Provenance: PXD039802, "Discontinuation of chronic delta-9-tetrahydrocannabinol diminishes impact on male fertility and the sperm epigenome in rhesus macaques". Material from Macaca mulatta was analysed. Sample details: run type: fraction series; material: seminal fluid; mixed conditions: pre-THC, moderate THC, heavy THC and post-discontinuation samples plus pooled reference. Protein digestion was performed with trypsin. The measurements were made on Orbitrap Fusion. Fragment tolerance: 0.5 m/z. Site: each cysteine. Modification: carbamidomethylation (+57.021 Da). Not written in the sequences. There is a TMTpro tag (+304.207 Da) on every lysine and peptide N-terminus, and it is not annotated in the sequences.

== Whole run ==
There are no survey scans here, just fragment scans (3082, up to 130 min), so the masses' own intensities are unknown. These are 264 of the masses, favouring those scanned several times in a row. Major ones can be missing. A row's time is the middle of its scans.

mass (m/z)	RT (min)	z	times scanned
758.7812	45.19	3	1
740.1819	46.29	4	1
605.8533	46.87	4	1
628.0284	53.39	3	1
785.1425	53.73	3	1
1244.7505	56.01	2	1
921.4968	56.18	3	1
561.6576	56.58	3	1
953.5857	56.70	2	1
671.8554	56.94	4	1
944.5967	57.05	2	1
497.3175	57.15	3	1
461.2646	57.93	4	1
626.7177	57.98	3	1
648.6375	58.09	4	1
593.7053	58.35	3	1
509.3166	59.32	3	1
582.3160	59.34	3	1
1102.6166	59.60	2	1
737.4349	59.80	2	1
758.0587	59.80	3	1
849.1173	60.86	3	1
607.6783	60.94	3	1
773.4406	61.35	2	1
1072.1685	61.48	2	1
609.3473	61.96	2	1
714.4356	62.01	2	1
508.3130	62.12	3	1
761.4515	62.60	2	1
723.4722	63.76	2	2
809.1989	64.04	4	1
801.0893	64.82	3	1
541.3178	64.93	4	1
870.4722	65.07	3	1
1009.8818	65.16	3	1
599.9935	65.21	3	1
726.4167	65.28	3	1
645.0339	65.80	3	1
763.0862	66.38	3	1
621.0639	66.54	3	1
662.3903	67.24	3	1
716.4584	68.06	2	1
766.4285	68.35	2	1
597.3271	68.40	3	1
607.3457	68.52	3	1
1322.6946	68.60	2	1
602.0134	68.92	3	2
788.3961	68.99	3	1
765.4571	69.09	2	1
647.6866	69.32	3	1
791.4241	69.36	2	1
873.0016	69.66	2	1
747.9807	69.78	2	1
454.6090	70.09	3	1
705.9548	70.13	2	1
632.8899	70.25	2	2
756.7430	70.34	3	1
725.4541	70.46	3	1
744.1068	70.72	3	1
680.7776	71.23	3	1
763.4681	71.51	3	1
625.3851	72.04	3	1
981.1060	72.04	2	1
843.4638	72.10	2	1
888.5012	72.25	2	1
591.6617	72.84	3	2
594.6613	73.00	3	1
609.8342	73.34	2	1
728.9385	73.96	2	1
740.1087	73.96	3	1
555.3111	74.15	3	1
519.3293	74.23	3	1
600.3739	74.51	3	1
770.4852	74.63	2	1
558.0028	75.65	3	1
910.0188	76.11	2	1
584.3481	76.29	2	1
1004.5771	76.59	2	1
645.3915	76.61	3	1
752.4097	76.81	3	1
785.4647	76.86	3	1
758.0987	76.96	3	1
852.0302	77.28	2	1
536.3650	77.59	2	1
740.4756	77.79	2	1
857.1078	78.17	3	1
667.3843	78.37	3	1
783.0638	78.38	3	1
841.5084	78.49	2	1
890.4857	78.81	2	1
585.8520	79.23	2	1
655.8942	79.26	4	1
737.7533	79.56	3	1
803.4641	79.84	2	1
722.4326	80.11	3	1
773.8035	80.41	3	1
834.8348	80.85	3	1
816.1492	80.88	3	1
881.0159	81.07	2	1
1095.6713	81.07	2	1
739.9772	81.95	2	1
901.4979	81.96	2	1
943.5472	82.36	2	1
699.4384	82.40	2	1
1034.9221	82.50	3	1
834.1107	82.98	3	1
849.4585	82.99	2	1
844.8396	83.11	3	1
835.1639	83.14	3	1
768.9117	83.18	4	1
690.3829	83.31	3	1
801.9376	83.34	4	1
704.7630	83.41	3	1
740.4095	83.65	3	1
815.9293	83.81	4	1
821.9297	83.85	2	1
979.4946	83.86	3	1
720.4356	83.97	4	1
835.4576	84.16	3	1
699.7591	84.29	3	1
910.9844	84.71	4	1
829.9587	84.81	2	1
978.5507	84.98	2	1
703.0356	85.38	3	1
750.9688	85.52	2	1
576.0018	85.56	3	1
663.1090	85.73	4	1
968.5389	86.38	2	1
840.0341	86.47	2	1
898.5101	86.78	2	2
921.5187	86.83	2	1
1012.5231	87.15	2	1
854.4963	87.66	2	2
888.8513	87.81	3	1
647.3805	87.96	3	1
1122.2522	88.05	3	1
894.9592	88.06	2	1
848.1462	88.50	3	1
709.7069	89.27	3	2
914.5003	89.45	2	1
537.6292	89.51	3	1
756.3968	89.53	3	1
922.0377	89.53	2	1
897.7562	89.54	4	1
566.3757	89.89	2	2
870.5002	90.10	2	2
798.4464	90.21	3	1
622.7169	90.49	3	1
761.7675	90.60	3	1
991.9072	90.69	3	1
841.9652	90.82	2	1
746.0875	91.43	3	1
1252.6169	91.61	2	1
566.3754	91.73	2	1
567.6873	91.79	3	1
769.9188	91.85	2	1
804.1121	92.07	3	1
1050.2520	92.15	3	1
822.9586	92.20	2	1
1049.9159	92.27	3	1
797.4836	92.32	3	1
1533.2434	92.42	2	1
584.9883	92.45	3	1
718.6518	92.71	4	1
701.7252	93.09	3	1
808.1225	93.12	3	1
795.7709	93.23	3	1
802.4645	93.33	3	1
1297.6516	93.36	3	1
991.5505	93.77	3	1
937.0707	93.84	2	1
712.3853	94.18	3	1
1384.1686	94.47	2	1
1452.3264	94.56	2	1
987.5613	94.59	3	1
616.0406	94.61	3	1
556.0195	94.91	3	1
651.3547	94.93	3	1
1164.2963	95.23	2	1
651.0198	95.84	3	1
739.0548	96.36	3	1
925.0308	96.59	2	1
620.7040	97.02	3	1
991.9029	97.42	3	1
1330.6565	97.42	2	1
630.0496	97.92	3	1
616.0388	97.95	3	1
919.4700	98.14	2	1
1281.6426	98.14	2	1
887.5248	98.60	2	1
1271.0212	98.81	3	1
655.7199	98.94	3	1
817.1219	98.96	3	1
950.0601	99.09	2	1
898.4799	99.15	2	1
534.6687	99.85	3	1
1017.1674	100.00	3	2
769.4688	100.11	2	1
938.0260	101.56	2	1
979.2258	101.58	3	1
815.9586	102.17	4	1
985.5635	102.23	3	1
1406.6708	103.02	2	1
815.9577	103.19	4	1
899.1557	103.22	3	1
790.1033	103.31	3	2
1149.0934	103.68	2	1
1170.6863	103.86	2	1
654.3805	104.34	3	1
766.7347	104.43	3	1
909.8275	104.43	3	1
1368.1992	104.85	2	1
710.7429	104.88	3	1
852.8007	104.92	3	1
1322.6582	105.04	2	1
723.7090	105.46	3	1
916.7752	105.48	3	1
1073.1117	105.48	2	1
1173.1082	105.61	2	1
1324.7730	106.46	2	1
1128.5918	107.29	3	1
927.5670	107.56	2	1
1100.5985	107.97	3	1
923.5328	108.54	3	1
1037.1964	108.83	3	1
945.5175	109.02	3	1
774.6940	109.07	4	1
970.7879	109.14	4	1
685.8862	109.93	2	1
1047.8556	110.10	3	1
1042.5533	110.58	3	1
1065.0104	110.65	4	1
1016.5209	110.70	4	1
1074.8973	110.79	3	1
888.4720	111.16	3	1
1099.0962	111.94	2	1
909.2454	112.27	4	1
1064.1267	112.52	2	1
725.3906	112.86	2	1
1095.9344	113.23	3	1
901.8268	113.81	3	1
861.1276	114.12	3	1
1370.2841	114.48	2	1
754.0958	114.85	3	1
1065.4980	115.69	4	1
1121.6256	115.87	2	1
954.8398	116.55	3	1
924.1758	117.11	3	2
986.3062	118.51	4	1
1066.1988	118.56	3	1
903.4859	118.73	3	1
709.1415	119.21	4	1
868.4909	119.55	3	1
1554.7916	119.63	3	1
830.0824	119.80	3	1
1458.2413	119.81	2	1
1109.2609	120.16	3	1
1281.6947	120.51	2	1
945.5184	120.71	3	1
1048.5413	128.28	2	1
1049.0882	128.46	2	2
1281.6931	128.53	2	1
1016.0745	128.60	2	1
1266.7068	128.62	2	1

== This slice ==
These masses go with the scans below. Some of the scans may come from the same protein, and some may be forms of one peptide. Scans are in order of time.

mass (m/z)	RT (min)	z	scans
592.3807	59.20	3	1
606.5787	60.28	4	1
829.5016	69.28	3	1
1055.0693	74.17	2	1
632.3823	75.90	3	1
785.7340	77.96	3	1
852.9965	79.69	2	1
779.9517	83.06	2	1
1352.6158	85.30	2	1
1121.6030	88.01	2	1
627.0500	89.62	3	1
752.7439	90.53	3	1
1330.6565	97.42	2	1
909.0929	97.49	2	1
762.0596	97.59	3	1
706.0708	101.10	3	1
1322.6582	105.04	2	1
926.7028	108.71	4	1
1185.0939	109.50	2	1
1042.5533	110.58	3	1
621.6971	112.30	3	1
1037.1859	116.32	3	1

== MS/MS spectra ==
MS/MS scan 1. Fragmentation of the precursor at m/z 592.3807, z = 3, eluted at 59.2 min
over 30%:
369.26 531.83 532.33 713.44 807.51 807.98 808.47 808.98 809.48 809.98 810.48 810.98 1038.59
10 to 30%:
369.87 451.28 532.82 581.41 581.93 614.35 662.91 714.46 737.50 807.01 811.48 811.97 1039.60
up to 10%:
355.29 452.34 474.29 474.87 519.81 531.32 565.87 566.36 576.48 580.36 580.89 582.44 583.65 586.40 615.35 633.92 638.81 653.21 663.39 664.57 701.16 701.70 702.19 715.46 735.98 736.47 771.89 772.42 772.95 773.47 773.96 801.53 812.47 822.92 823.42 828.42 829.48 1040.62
Fragment ions:
531.83 → b4++
713.44 → y3
369.26 → b1++
1038.59 → y6
581.41 → b5++
714.46 → y3 M+1
614.35 → y2
1039.60 → y6 M+1
451.28 → y1
737.50 → b1
662.91 → b6++
828.42 → y4
615.35 → y2 M+1
474.29 → b3++
519.81 → y6++
829.48 → y4 M+1
452.34 → y1 M+1
Top candidate: KPLDVYK (very high)
Protein: Autotaxin (ENPP2, F6YGP1)

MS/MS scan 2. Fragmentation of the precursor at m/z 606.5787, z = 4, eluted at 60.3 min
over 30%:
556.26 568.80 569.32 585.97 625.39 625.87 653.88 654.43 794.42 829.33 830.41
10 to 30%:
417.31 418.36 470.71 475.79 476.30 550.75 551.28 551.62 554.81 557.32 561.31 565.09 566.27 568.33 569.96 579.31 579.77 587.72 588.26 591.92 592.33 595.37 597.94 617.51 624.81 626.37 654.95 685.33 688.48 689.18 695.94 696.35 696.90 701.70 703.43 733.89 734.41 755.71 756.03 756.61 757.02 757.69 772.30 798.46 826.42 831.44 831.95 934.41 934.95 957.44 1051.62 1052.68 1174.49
Fragment ions:
568.80 → b4++
625.39 → b5++
653.88 → b6++
556.26 → y4
829.33 → y7
794.42 → y13++
830.41 → y7 M+1
475.79 → b3++
557.32 → y4 M+1
733.89 → b7++
587.72 → y10++
934.41 → b11++
1174.49 → y10
772.30 → y6
685.33 → y5
957.44 → y8
1051.62 → b13++
826.42 → b9++
Top candidate: KVNWIGCQGSEPHFR (very high)
Protein: Sulfhydryl oxidase (QSOX1, H9YYW9)

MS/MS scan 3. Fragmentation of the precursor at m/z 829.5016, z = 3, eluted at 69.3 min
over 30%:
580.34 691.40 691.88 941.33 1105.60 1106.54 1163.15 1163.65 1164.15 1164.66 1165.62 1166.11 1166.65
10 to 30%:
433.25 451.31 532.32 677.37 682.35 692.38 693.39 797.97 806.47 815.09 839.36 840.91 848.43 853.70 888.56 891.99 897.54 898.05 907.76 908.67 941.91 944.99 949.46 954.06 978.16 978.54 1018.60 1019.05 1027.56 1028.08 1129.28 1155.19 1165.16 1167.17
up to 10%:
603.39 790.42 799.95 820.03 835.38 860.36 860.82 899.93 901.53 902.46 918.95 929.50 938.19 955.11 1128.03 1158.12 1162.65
Fragment ions:
691.40 → b7++
1105.60 → y7
1106.54 → y7 M+1
580.34 → y2
693.39 → y3
954.06 → b12++
1018.60 → b13++ or y13-H2O++
949.46 → b6
1027.56 → y13++
451.31 → y1
897.54 → b11++
978.16 → y12++
840.91 → b10++
848.43 → b5
433.25 → b1
532.32 → b2
806.47 → y4
603.39 → b3
790.42 → b9++
820.03 → y9++
Top candidate: QVANMTKPTTIIEK (very high)
Protein: Fatty acid binding protein 3 (FABP3, G7MI71)

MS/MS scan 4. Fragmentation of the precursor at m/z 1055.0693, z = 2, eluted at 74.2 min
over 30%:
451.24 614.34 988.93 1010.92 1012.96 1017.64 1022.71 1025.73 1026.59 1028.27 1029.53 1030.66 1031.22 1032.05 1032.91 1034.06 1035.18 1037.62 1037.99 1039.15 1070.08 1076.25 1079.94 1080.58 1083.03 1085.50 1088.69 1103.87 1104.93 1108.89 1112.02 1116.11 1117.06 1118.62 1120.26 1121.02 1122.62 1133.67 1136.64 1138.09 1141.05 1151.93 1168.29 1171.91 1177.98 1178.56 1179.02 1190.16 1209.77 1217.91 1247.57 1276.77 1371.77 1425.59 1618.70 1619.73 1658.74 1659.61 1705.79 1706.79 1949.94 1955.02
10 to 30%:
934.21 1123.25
Fragment ions:
1705.79 → y12
1037.62 → b7
1706.79 → y12 M+1
451.24 → y1
1619.73 → y11 M+1
1659.61 → b12 M+1
1618.70 → y11
1658.74 → b12
614.34 → y2
Top candidate: VSPSFSQNCLAYK (high)
Protein: Autotaxin (ENPP2, F6YGP1)

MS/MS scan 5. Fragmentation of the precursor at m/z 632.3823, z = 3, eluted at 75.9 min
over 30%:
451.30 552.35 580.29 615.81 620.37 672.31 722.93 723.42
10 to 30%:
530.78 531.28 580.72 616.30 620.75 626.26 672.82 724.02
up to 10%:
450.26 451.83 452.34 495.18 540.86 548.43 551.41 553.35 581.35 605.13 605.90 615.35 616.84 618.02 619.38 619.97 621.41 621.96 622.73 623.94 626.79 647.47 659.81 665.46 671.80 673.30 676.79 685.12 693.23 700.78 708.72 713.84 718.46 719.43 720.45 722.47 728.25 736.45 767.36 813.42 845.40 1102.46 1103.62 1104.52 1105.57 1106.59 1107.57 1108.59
Fragment ions:
722.93 → b11++
451.30 → y1
672.31 → b10++
615.81 → b9++
552.35 → y2
580.29 → b8++
530.78 → b7++
665.46 → y3
736.45 → y4
718.46 → y4-H2O
619.38 → y9++
553.35 → y2 M+1
647.47 → y3-H2O
Top candidate: QQPM[Oxidation]ALAVALTK (high)
Protein: Lysosomal alpha-glucosidase (GAA, F7AD90)

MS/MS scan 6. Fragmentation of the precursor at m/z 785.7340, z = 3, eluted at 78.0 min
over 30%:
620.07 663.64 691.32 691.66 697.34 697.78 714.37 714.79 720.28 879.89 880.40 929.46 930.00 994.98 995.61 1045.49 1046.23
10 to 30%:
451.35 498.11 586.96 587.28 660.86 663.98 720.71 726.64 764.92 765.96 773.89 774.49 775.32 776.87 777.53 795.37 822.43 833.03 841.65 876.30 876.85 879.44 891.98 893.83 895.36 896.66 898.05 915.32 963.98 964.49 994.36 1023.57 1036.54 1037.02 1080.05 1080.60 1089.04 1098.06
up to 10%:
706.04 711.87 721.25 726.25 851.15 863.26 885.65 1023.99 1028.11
Fragment ions:
620.07 → b10+++
994.98 → b11++
929.46 → b10++
879.89 → b9++
1045.49 → b12++
498.11 → y4
1089.04 → b13++
822.43 → b8++
Top candidate: KYHLGLCYDVMTSC (very high)
Protein: Prostate and testis expressed 2 (PATE2, A0A1D5QFY0)

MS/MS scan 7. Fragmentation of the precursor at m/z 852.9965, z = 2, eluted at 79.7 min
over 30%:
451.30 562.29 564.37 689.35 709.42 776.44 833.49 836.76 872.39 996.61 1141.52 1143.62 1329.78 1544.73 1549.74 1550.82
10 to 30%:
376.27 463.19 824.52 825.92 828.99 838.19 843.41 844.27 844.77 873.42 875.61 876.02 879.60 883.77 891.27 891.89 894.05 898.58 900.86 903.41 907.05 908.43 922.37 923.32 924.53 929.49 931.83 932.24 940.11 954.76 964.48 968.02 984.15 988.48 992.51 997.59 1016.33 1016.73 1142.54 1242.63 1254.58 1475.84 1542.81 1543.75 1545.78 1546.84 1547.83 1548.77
Fragment ions:
1141.52 → b8
564.37 → y2
833.49 → y5
872.39 → b5
709.42 → b4
996.61 → y6
1143.62 → y7
562.29 → b3
776.44 → y4
1329.78 → y9
451.30 → y1
1254.58 → b9
929.49 → b6
1142.54 → b8 M+1
1242.63 → y8
463.19 → b2
997.59 → y6 M+1
873.42 → b5 M+1
376.27 → b1
Top candidate: ASVFYGPDLK (very high)
Protein: Plasma kallikrein-like protein 4 (EGK_12842, G7NPW3)

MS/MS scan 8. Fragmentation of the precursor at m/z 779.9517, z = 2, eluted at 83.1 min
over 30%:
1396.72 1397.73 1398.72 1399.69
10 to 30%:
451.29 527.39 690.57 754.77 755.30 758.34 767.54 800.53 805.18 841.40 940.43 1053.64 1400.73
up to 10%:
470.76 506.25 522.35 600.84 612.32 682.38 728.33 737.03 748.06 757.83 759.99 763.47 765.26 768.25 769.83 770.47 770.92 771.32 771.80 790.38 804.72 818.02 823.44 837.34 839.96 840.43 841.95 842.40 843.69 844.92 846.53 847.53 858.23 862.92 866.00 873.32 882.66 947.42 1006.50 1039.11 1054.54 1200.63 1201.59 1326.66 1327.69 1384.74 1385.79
Fragment ions:
841.40 → b5
940.43 → b6
1053.64 → b7
1054.54 → b7 M+1
1384.74 → b10
770.92 → p-H2O++
823.44 → b5-H2O
947.42 → y8
506.25 → y4
846.53 → y7
612.32 → b3
1385.79 → b10 M+1
1200.63 → b8
1201.59 → b8 M+1
Top candidate: GSYTQVIFLAR (high)
Protein: Lysosomal alpha-glucosidase (GAA, F7AD90)

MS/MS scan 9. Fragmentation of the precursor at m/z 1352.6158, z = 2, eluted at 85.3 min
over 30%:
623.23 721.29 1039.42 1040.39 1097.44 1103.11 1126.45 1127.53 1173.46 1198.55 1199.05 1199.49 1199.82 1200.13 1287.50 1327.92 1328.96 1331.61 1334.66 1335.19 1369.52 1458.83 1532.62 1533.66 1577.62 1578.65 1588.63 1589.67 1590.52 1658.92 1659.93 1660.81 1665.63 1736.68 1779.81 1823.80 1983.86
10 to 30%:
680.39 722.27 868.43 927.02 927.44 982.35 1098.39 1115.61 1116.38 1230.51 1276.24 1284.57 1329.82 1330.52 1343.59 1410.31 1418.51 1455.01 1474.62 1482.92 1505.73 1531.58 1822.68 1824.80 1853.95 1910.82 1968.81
Fragment ions: no ion series assigned
Top candidate: no reliable match

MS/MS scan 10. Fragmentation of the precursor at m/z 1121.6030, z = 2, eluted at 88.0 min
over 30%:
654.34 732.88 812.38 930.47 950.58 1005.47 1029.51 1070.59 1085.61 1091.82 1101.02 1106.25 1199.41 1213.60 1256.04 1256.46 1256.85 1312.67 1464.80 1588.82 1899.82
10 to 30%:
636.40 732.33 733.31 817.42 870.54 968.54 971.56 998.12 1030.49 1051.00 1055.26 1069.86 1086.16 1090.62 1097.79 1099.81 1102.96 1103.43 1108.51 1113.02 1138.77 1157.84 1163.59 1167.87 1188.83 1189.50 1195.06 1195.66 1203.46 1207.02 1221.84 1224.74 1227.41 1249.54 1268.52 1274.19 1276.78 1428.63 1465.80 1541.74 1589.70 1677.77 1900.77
Fragment ions:
1213.60 → y8
930.47 → b5
1029.51 → b6
1588.82 → y11
654.34 → b3
1312.67 → y9
1085.61 → y7
971.56 → y6
817.42 → b4
1030.49 → b6 M+1
870.54 → y5
1677.77 → b12
1195.66 → y8-H2O
636.40 → y3
Top candidate: AYDYLVQNTSFANK (very high)
Protein: Tripeptidyl-peptidase 2 (TPP2, F7HFA8)

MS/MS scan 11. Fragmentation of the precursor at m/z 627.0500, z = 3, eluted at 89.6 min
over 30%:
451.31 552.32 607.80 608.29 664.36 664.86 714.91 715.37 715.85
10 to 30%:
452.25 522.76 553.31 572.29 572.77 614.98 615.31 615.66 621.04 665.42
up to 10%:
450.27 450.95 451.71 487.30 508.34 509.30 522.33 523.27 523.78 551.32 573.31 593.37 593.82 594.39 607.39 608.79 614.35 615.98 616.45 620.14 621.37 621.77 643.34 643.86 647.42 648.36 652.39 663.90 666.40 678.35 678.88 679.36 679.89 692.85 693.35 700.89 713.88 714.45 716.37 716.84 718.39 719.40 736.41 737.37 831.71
Compared with scan 5, this peptide measures about 16.00 Da lighter. Recurring here: scan 5's y1, y2 and y4. Shifted by that mass, divided by the ion's charge: that scan's b7++ to 522.76, b8++ to 572.29, b9++ to 607.80, b10++ to 664.36, b11++ to 714.91.
Fragment ions:
714.91 → b11++
451.31 → y1
664.36 → b10++
607.80 → b9++
552.32 → y2
621.04 → p-H2O+++
572.29 → b8++
522.76 → b7++
553.31 → y2 M+1
736.41 → y4
737.37 → y4 M+1
Top candidate: QQPMALAVALTK (high)
Protein: Lysosomal alpha-glucosidase (GAA, F7AD90)

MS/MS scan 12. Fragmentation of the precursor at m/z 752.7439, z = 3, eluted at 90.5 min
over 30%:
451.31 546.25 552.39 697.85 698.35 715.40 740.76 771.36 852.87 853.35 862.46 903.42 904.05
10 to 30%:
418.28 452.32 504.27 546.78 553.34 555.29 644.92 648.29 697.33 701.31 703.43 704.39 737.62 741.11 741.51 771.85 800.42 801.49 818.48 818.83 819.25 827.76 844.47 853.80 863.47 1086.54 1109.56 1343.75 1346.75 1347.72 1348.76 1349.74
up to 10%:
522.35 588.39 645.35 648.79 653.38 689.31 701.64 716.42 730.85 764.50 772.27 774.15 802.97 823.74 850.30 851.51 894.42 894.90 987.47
Fragment ions:
697.85 → b10++
903.42 → b13++
451.31 → y1
852.87 → b12++
552.39 → y2
771.36 → b11++
715.40 → y3
862.46 → y4
546.25 → b7-H2O++ or y6++
555.29 → b7++
648.29 → b9++
863.47 → y4 M+1
1109.56 → b7
553.34 → y2 M+1
452.32 → y1 M+1
716.42 → y3 M+1
894.42 → b13-H2O++
Top candidate: NQFSQTVGEVFYTK (very high)
Protein: Choline transporter-like protein (SLC44A4, F7EZR6)

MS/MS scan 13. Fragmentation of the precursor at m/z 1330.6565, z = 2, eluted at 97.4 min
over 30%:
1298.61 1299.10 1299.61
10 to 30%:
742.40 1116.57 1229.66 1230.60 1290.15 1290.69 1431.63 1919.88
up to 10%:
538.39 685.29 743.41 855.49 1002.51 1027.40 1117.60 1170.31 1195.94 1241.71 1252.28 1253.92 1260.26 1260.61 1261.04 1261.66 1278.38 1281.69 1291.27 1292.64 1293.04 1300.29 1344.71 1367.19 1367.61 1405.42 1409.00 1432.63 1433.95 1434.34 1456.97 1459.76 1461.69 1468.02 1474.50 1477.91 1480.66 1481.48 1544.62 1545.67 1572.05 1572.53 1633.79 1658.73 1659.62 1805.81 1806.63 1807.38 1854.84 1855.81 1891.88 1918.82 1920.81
Fragment ions:
1298.61 → b8-H2O
742.40 → y4
1431.63 → b9
1229.66 → y8
1919.88 → b13 M+1
1116.57 → y7
1230.60 → y8 M+1
1918.82 → b13
855.49 → y5
1002.51 → y6
1117.60 → y7 M+1
1544.62 → b10
538.39 → y2
1805.81 → b12
1545.67 → b10 M+1
1659.62 → b11 M+1
1432.63 → b9 M+1
1658.73 → b11
1170.31 → b7-NH3
743.41 → y4 M+1
1806.63 → b12 M+1
1344.71 → y9
685.29 → y3
1633.79 → y11
1027.40 → b6
Top candidate: LSCM[Oxidation]TNCEDINFLGFSK (very high)
Protein: Prostate and testis expressed 2 (PATE2, A0A1D5QFY0)

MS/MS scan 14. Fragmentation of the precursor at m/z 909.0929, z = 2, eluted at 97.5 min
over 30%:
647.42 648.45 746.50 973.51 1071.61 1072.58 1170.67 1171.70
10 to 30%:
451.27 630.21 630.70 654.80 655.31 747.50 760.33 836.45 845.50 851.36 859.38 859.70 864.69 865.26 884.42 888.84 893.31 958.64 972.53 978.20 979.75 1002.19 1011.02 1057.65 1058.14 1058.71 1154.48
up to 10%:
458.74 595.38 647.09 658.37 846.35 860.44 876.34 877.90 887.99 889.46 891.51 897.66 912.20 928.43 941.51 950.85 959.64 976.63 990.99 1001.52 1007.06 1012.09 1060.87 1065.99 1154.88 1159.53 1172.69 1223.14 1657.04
Fragment ions:
647.42 → y3
1170.67 → b8
1071.61 → b7
746.50 → y4
1171.70 → b8 M+1
648.45 → y3 M+1
1072.58 → b7 M+1
451.27 → y1
972.53 → b6
760.33 → b4
958.64 → y6
747.50 → y4 M+1
859.38 → b5
1057.65 → y7
845.50 → y5
959.64 → y6 M+1
941.51 → y6-NH3
Top candidate: IENVVLVVPVK (very high)
Protein: Xaa-Pro aminopeptidase 1 (XPNPEP1, F6UTZ3)

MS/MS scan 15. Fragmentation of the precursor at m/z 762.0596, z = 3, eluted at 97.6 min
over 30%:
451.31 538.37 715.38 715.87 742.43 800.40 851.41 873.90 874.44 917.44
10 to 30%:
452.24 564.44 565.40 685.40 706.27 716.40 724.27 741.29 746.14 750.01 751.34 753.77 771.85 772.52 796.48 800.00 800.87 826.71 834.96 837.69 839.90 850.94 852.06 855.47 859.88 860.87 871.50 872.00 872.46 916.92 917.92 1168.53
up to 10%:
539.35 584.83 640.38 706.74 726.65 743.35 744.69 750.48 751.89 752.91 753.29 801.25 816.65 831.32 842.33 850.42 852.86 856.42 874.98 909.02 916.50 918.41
Compared with scan 13, this peptide measures about 376.14 Da lighter. The peaks in common include scan 13's y2, y3, y4 and y5. Moved by the same mass: scan 13's b10 to 1168.53 (b7 here).
Fragment ions:
715.38 → b9++
917.44 → b13++
451.31 → y1
538.37 → y2
742.43 → y4
800.40 → b11++
873.90 → b12++
685.40 → y3
771.85 → b10++
855.47 → y5
1168.53 → b7
452.24 → y1 M+1
743.35 → y4 M+1
539.35 → y2 M+1
584.83 → b7++
856.42 → y5 M+1
Top candidate: MTNCEDINFLGFSK (very high)
Protein: Prostate and testis expressed 2 (PATE2, A0A1D5QFY0)

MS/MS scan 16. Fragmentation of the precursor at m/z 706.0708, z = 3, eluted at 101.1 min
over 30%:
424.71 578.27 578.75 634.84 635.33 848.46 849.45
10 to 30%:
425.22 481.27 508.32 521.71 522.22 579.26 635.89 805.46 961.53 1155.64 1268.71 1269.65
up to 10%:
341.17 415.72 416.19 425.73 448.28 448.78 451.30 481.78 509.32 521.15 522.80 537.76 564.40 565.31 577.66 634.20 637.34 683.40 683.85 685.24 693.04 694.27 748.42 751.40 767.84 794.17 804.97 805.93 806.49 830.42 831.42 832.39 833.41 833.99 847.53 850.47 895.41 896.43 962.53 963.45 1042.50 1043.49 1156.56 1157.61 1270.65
Fragment ions:
848.46 → y5
578.27 → b8++
634.84 → b9++
849.45 → y5 M+1
424.71 → y5++
1268.71 → b9
521.71 → b7++
508.32 → y2
1269.65 → b9 M+1
481.27 → y6++
961.53 → y6
1155.64 → b8
831.42 → y5-NH3
804.97 → b12++
962.53 → y6 M+1
637.34 → y3
1156.56 → b8 M+1
451.30 → y1
1042.50 → b7
509.32 → y2 M+1
895.41 → b6
748.42 → b5
751.40 → y4
832.39 → y5-NH3 M+1
1043.49 → b7 M+1
830.42 → y5-H2O
683.40 → b10++
896.43 → b6 M+1
Top candidate: GDATVFFILPNEGK (very high)
Protein: Serpin family A member 4 (SERPINA4, A0A5F7ZU91)

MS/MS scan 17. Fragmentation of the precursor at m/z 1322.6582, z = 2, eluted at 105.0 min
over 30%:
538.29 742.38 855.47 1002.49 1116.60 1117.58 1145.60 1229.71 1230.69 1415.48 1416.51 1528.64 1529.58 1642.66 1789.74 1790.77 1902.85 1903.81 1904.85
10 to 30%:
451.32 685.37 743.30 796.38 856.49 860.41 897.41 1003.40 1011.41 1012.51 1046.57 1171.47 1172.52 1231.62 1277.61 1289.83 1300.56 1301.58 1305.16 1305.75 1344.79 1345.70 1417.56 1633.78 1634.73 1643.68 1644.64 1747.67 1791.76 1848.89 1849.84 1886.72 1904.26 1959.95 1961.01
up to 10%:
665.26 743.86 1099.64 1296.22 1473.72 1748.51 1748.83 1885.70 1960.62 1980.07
Relative to scan 13, this peptide measures about 16.00 Da lighter. The peaks in common include scan 13's y3, y4, y5, y6, y7, y8, y9 and y11. Shifted by that mass: that scan's b6 to 1011.41, b9 to 1415.48, b10 to 1528.64, b11 to 1642.66, b12 to 1789.74.
Fragment ions:
742.38 → y4
1415.48 → b9
1416.51 → b9 M+1
1902.85 → b13
1116.60 → y7
1229.71 → y8
1903.81 → b13 M+1
1528.64 → b10
1642.66 → b11
1789.74 → b12
855.47 → y5
1002.49 → y6
1230.69 → y8 M+1
1117.58 → y7 M+1
1529.58 → b10 M+1
1790.77 → b12 M+1
538.29 → y2
1643.68 → b11 M+1
1633.78 → y11
1011.41 → b6
1300.56 → b8
743.30 → y4 M+1
1344.79 → y9
1849.84 → y13 M+1
1959.95 → b14
685.37 → y3
897.41 → b5
1747.67 → y12
1848.89 → y13
856.49 → y5 M+1
451.32 → y1
1171.47 → b7
1345.70 → y9 M+1
1003.40 → y6 M+1
1301.58 → b8 M+1
1172.52 → b7 M+1
1012.51 → b6 M+1
1634.73 → y11 M+1
796.38 → b4
665.26 → b3
1748.51 → y12 M+1
1473.72 → y10
1980.07 → y14
1099.64 → y7-NH3
Top candidate: LSCMTNCEDINFLGFSK (very high)
Protein: Prostate and testis expressed 2 (PATE2, A0A1D5QFY0)

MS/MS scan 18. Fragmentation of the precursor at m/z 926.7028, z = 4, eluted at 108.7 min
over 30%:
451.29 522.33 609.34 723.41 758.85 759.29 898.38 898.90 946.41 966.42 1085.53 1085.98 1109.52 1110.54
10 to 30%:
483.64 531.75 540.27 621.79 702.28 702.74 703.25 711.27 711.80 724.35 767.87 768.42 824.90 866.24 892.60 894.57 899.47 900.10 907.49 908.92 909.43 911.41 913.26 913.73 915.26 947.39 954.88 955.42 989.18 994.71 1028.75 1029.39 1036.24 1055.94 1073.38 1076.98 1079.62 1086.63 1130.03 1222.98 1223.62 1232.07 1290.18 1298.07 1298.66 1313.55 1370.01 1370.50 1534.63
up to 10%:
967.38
Fragment ions: no ion series assigned
Top candidate: no reliable match

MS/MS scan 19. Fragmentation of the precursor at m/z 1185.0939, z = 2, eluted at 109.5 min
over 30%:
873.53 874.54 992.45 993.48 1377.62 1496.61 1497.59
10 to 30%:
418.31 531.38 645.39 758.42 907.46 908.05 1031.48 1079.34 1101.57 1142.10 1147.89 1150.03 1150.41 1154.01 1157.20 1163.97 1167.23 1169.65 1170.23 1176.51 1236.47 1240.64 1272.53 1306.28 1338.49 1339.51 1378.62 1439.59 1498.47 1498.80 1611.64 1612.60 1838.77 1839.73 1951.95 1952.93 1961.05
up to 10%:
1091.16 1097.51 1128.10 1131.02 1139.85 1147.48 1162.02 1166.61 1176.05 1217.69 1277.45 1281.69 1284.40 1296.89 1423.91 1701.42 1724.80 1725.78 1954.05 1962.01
Fragment ions:
1496.61 → y13
873.53 → b5
1497.59 → y13 M+1
992.45 → y8
1377.62 → b10
874.54 → b5 M+1
993.48 → y8 M+1
1378.62 → b10 M+1
1952.93 → y17 M+1
1951.95 → y17
531.38 → b2
1612.60 → y14 M+1
1611.64 → y14
1838.77 → y16
1031.48 → b7
758.42 → b4
645.39 → b3
1338.49 → y11
418.31 → b1
1339.51 → y11 M+1
1439.59 → y12
1961.05 → b15
1962.01 → b15 M+1
1725.78 → y15 M+1
1176.05 → p-H2O++
1724.80 → y15
Top candidate: LLNLDGTCADSYSFVFSR (very high)
Protein: Retinol-binding protein 4 (RBP4, F7GF01)

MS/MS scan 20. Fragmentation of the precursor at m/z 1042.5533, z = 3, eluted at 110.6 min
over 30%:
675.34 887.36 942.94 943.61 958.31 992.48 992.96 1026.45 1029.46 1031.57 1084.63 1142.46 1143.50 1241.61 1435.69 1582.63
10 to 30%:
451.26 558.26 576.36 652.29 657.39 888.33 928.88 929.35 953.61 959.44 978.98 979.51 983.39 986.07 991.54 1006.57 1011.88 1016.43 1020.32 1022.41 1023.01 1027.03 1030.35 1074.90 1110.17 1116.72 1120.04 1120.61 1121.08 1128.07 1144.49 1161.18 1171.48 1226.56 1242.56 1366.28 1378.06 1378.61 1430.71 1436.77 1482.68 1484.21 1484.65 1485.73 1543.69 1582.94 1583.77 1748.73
Fragment ions:
675.34 → b4
1142.46 → y11
958.31 → y9
887.36 → y8
992.48 → b16++
1029.46 → y10
942.94 → b15++
1435.69 → y14
1143.50 → y11 M+1
1241.61 → y12
1582.63 → y15
1084.63 → b18++
1120.61 → b19++
953.61 → y18-H2O++
1030.35 → y10 M+1
1436.77 → y14 M+1
1378.06 → b24++
959.44 → y9 M+1
888.33 → y8 M+1
576.36 → b3
1378.61 → y13
558.26 → b3-H2O or b8++
1226.56 → y23++
657.39 → b4-H2O
1242.56 → y12 M+1
1430.71 → b11
652.29 → y6-H2O
1543.69 → b12
1016.43 → b7
Top candidate: ATVVPEDVSEVIFGHVLAAGCGQNPVR (very high)
Protein: Acetyl-CoA acetyltransferase 2 (ACAT2, F6TAZ6)

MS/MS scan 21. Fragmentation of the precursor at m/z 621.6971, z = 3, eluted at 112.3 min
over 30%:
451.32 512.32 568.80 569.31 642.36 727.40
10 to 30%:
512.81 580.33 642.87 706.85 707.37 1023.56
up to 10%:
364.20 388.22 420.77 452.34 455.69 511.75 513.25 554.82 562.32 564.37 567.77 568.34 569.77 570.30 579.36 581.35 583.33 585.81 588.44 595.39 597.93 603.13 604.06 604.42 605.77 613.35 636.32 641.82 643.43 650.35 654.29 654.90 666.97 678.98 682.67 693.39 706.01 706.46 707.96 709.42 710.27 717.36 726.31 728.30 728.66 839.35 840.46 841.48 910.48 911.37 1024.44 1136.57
Fragment ions:
568.80 → b7++
727.40 → y3
451.32 → y1
512.32 → b6++
642.36 → b8++
580.33 → y2
707.37 → b9++
1023.56 → b6
728.30 → y3 M+1
581.35 → y2 M+1
709.42 → y3-H2O
1136.57 → b7
455.69 → b5++
910.48 → b5
840.46 → y4
452.34 → y1 M+1
1024.44 → b6 M+1
726.31 → b3
562.32 → y2-H2O
911.37 → b5 M+1
710.27 → y3-H2O M+1
841.48 → y4 M+1
Top candidate: EEYLALIFEK (very high)
Protein: Sulfhydryl oxidase (QSOX1, H9YYW9)

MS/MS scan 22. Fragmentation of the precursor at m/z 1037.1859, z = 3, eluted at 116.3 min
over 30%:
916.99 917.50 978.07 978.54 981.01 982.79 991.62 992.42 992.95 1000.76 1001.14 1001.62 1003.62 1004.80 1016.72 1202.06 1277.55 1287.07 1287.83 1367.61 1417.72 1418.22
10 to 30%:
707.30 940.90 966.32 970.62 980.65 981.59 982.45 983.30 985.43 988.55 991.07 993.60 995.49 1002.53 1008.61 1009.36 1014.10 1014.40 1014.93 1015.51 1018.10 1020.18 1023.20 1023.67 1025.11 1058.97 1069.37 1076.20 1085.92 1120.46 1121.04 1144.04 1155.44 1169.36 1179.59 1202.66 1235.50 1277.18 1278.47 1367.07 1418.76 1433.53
Fragment ions:
1418.22 → b21++
916.99 → b13++
1277.55 → y10
1287.07 → b19++
1202.06 → b17++
1367.61 → b20++
1015.51 → y8-H2O
1433.53 → y11
707.30 → y6
1278.47 → y10 M+1
Top candidate: NELVQLYQVGEVRPFYYGLCTPC (low)
Protein: Beta-1,4-glucuronyltransferase 1 (B4GAT1, G7NC61), if the peptide is right

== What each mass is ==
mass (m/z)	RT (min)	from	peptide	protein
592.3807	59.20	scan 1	KPLDVYK	ENPP2
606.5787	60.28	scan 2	KVNWIGCQGSEPHFR	QSOX1
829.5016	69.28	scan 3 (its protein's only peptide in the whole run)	QVANMTKPTTIIEK	FABP3 (rests on one peptide)
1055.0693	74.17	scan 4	VSPSFSQNCLAYK	ENPP2
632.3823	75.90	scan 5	QQPM[Oxidation]ALAVALTK	GAA
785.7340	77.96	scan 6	KYHLGLCYDVMTSC	PATE2
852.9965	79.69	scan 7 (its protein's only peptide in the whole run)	ASVFYGPDLK	Plasma kallikrein-like protein 4 (G7NPW3) (rests on one peptide)
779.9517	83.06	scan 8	GSYTQVIFLAR	GAA
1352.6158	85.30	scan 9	unlabelled	-
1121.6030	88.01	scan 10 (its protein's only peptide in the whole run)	AYDYLVQNTSFANK	TPP2 (rests on one peptide)
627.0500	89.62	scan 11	QQPMALAVALTK	GAA
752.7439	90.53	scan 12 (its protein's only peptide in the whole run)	NQFSQTVGEVFYTK	SLC44A4 (rests on one peptide)
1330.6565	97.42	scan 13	LSCM[Oxidation]TNCEDINFLGFSK	PATE2
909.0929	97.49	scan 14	IENVVLVVPVK	XPNPEP1
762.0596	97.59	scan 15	MTNCEDINFLGFSK	PATE2
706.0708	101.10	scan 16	GDATVFFILPNEGK	SERPINA4
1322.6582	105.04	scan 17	LSCMTNCEDINFLGFSK	PATE2
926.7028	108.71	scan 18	unlabelled	-
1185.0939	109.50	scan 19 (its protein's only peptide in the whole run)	LLNLDGTCADSYSFVFSR	RBP4 (rests on one peptide)
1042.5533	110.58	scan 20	ATVVPEDVSEVIFGHVLAAGCGQNPVR	ACAT2
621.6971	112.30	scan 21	EEYLALIFEK	QSOX1
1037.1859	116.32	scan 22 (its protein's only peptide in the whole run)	NELVQLYQVGEVRPFYYGLCTPC (uncertain)	B4GAT1, if the peptide is right (rests on one peptide)

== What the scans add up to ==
- Scans 1 and 4: 2 peptides of Autotaxin (ENPP2, F6YGP1). These scans cover residues 603-609 and 830-842 of its 1034 residues.
- Scans 2 and 21: 2 peptides of Sulfhydryl oxidase (QSOX1, H9YYW9). These scans cover residues 185-194 and 387-401 of its 747 residues.
- Scans 5, 8 and 11: 2 peptides of Lysosomal alpha-glucosidase (GAA, F7AD90). These scans cover residues 838-849 and 871-881 of its 952 residues.
- Scans 6, 13, 15 and 17: 3 peptides of Prostate and testis expressed 2 (PATE2, A0A1D5QFY0). These scans cover residues 53-66 and 95-111 of its 130 residues.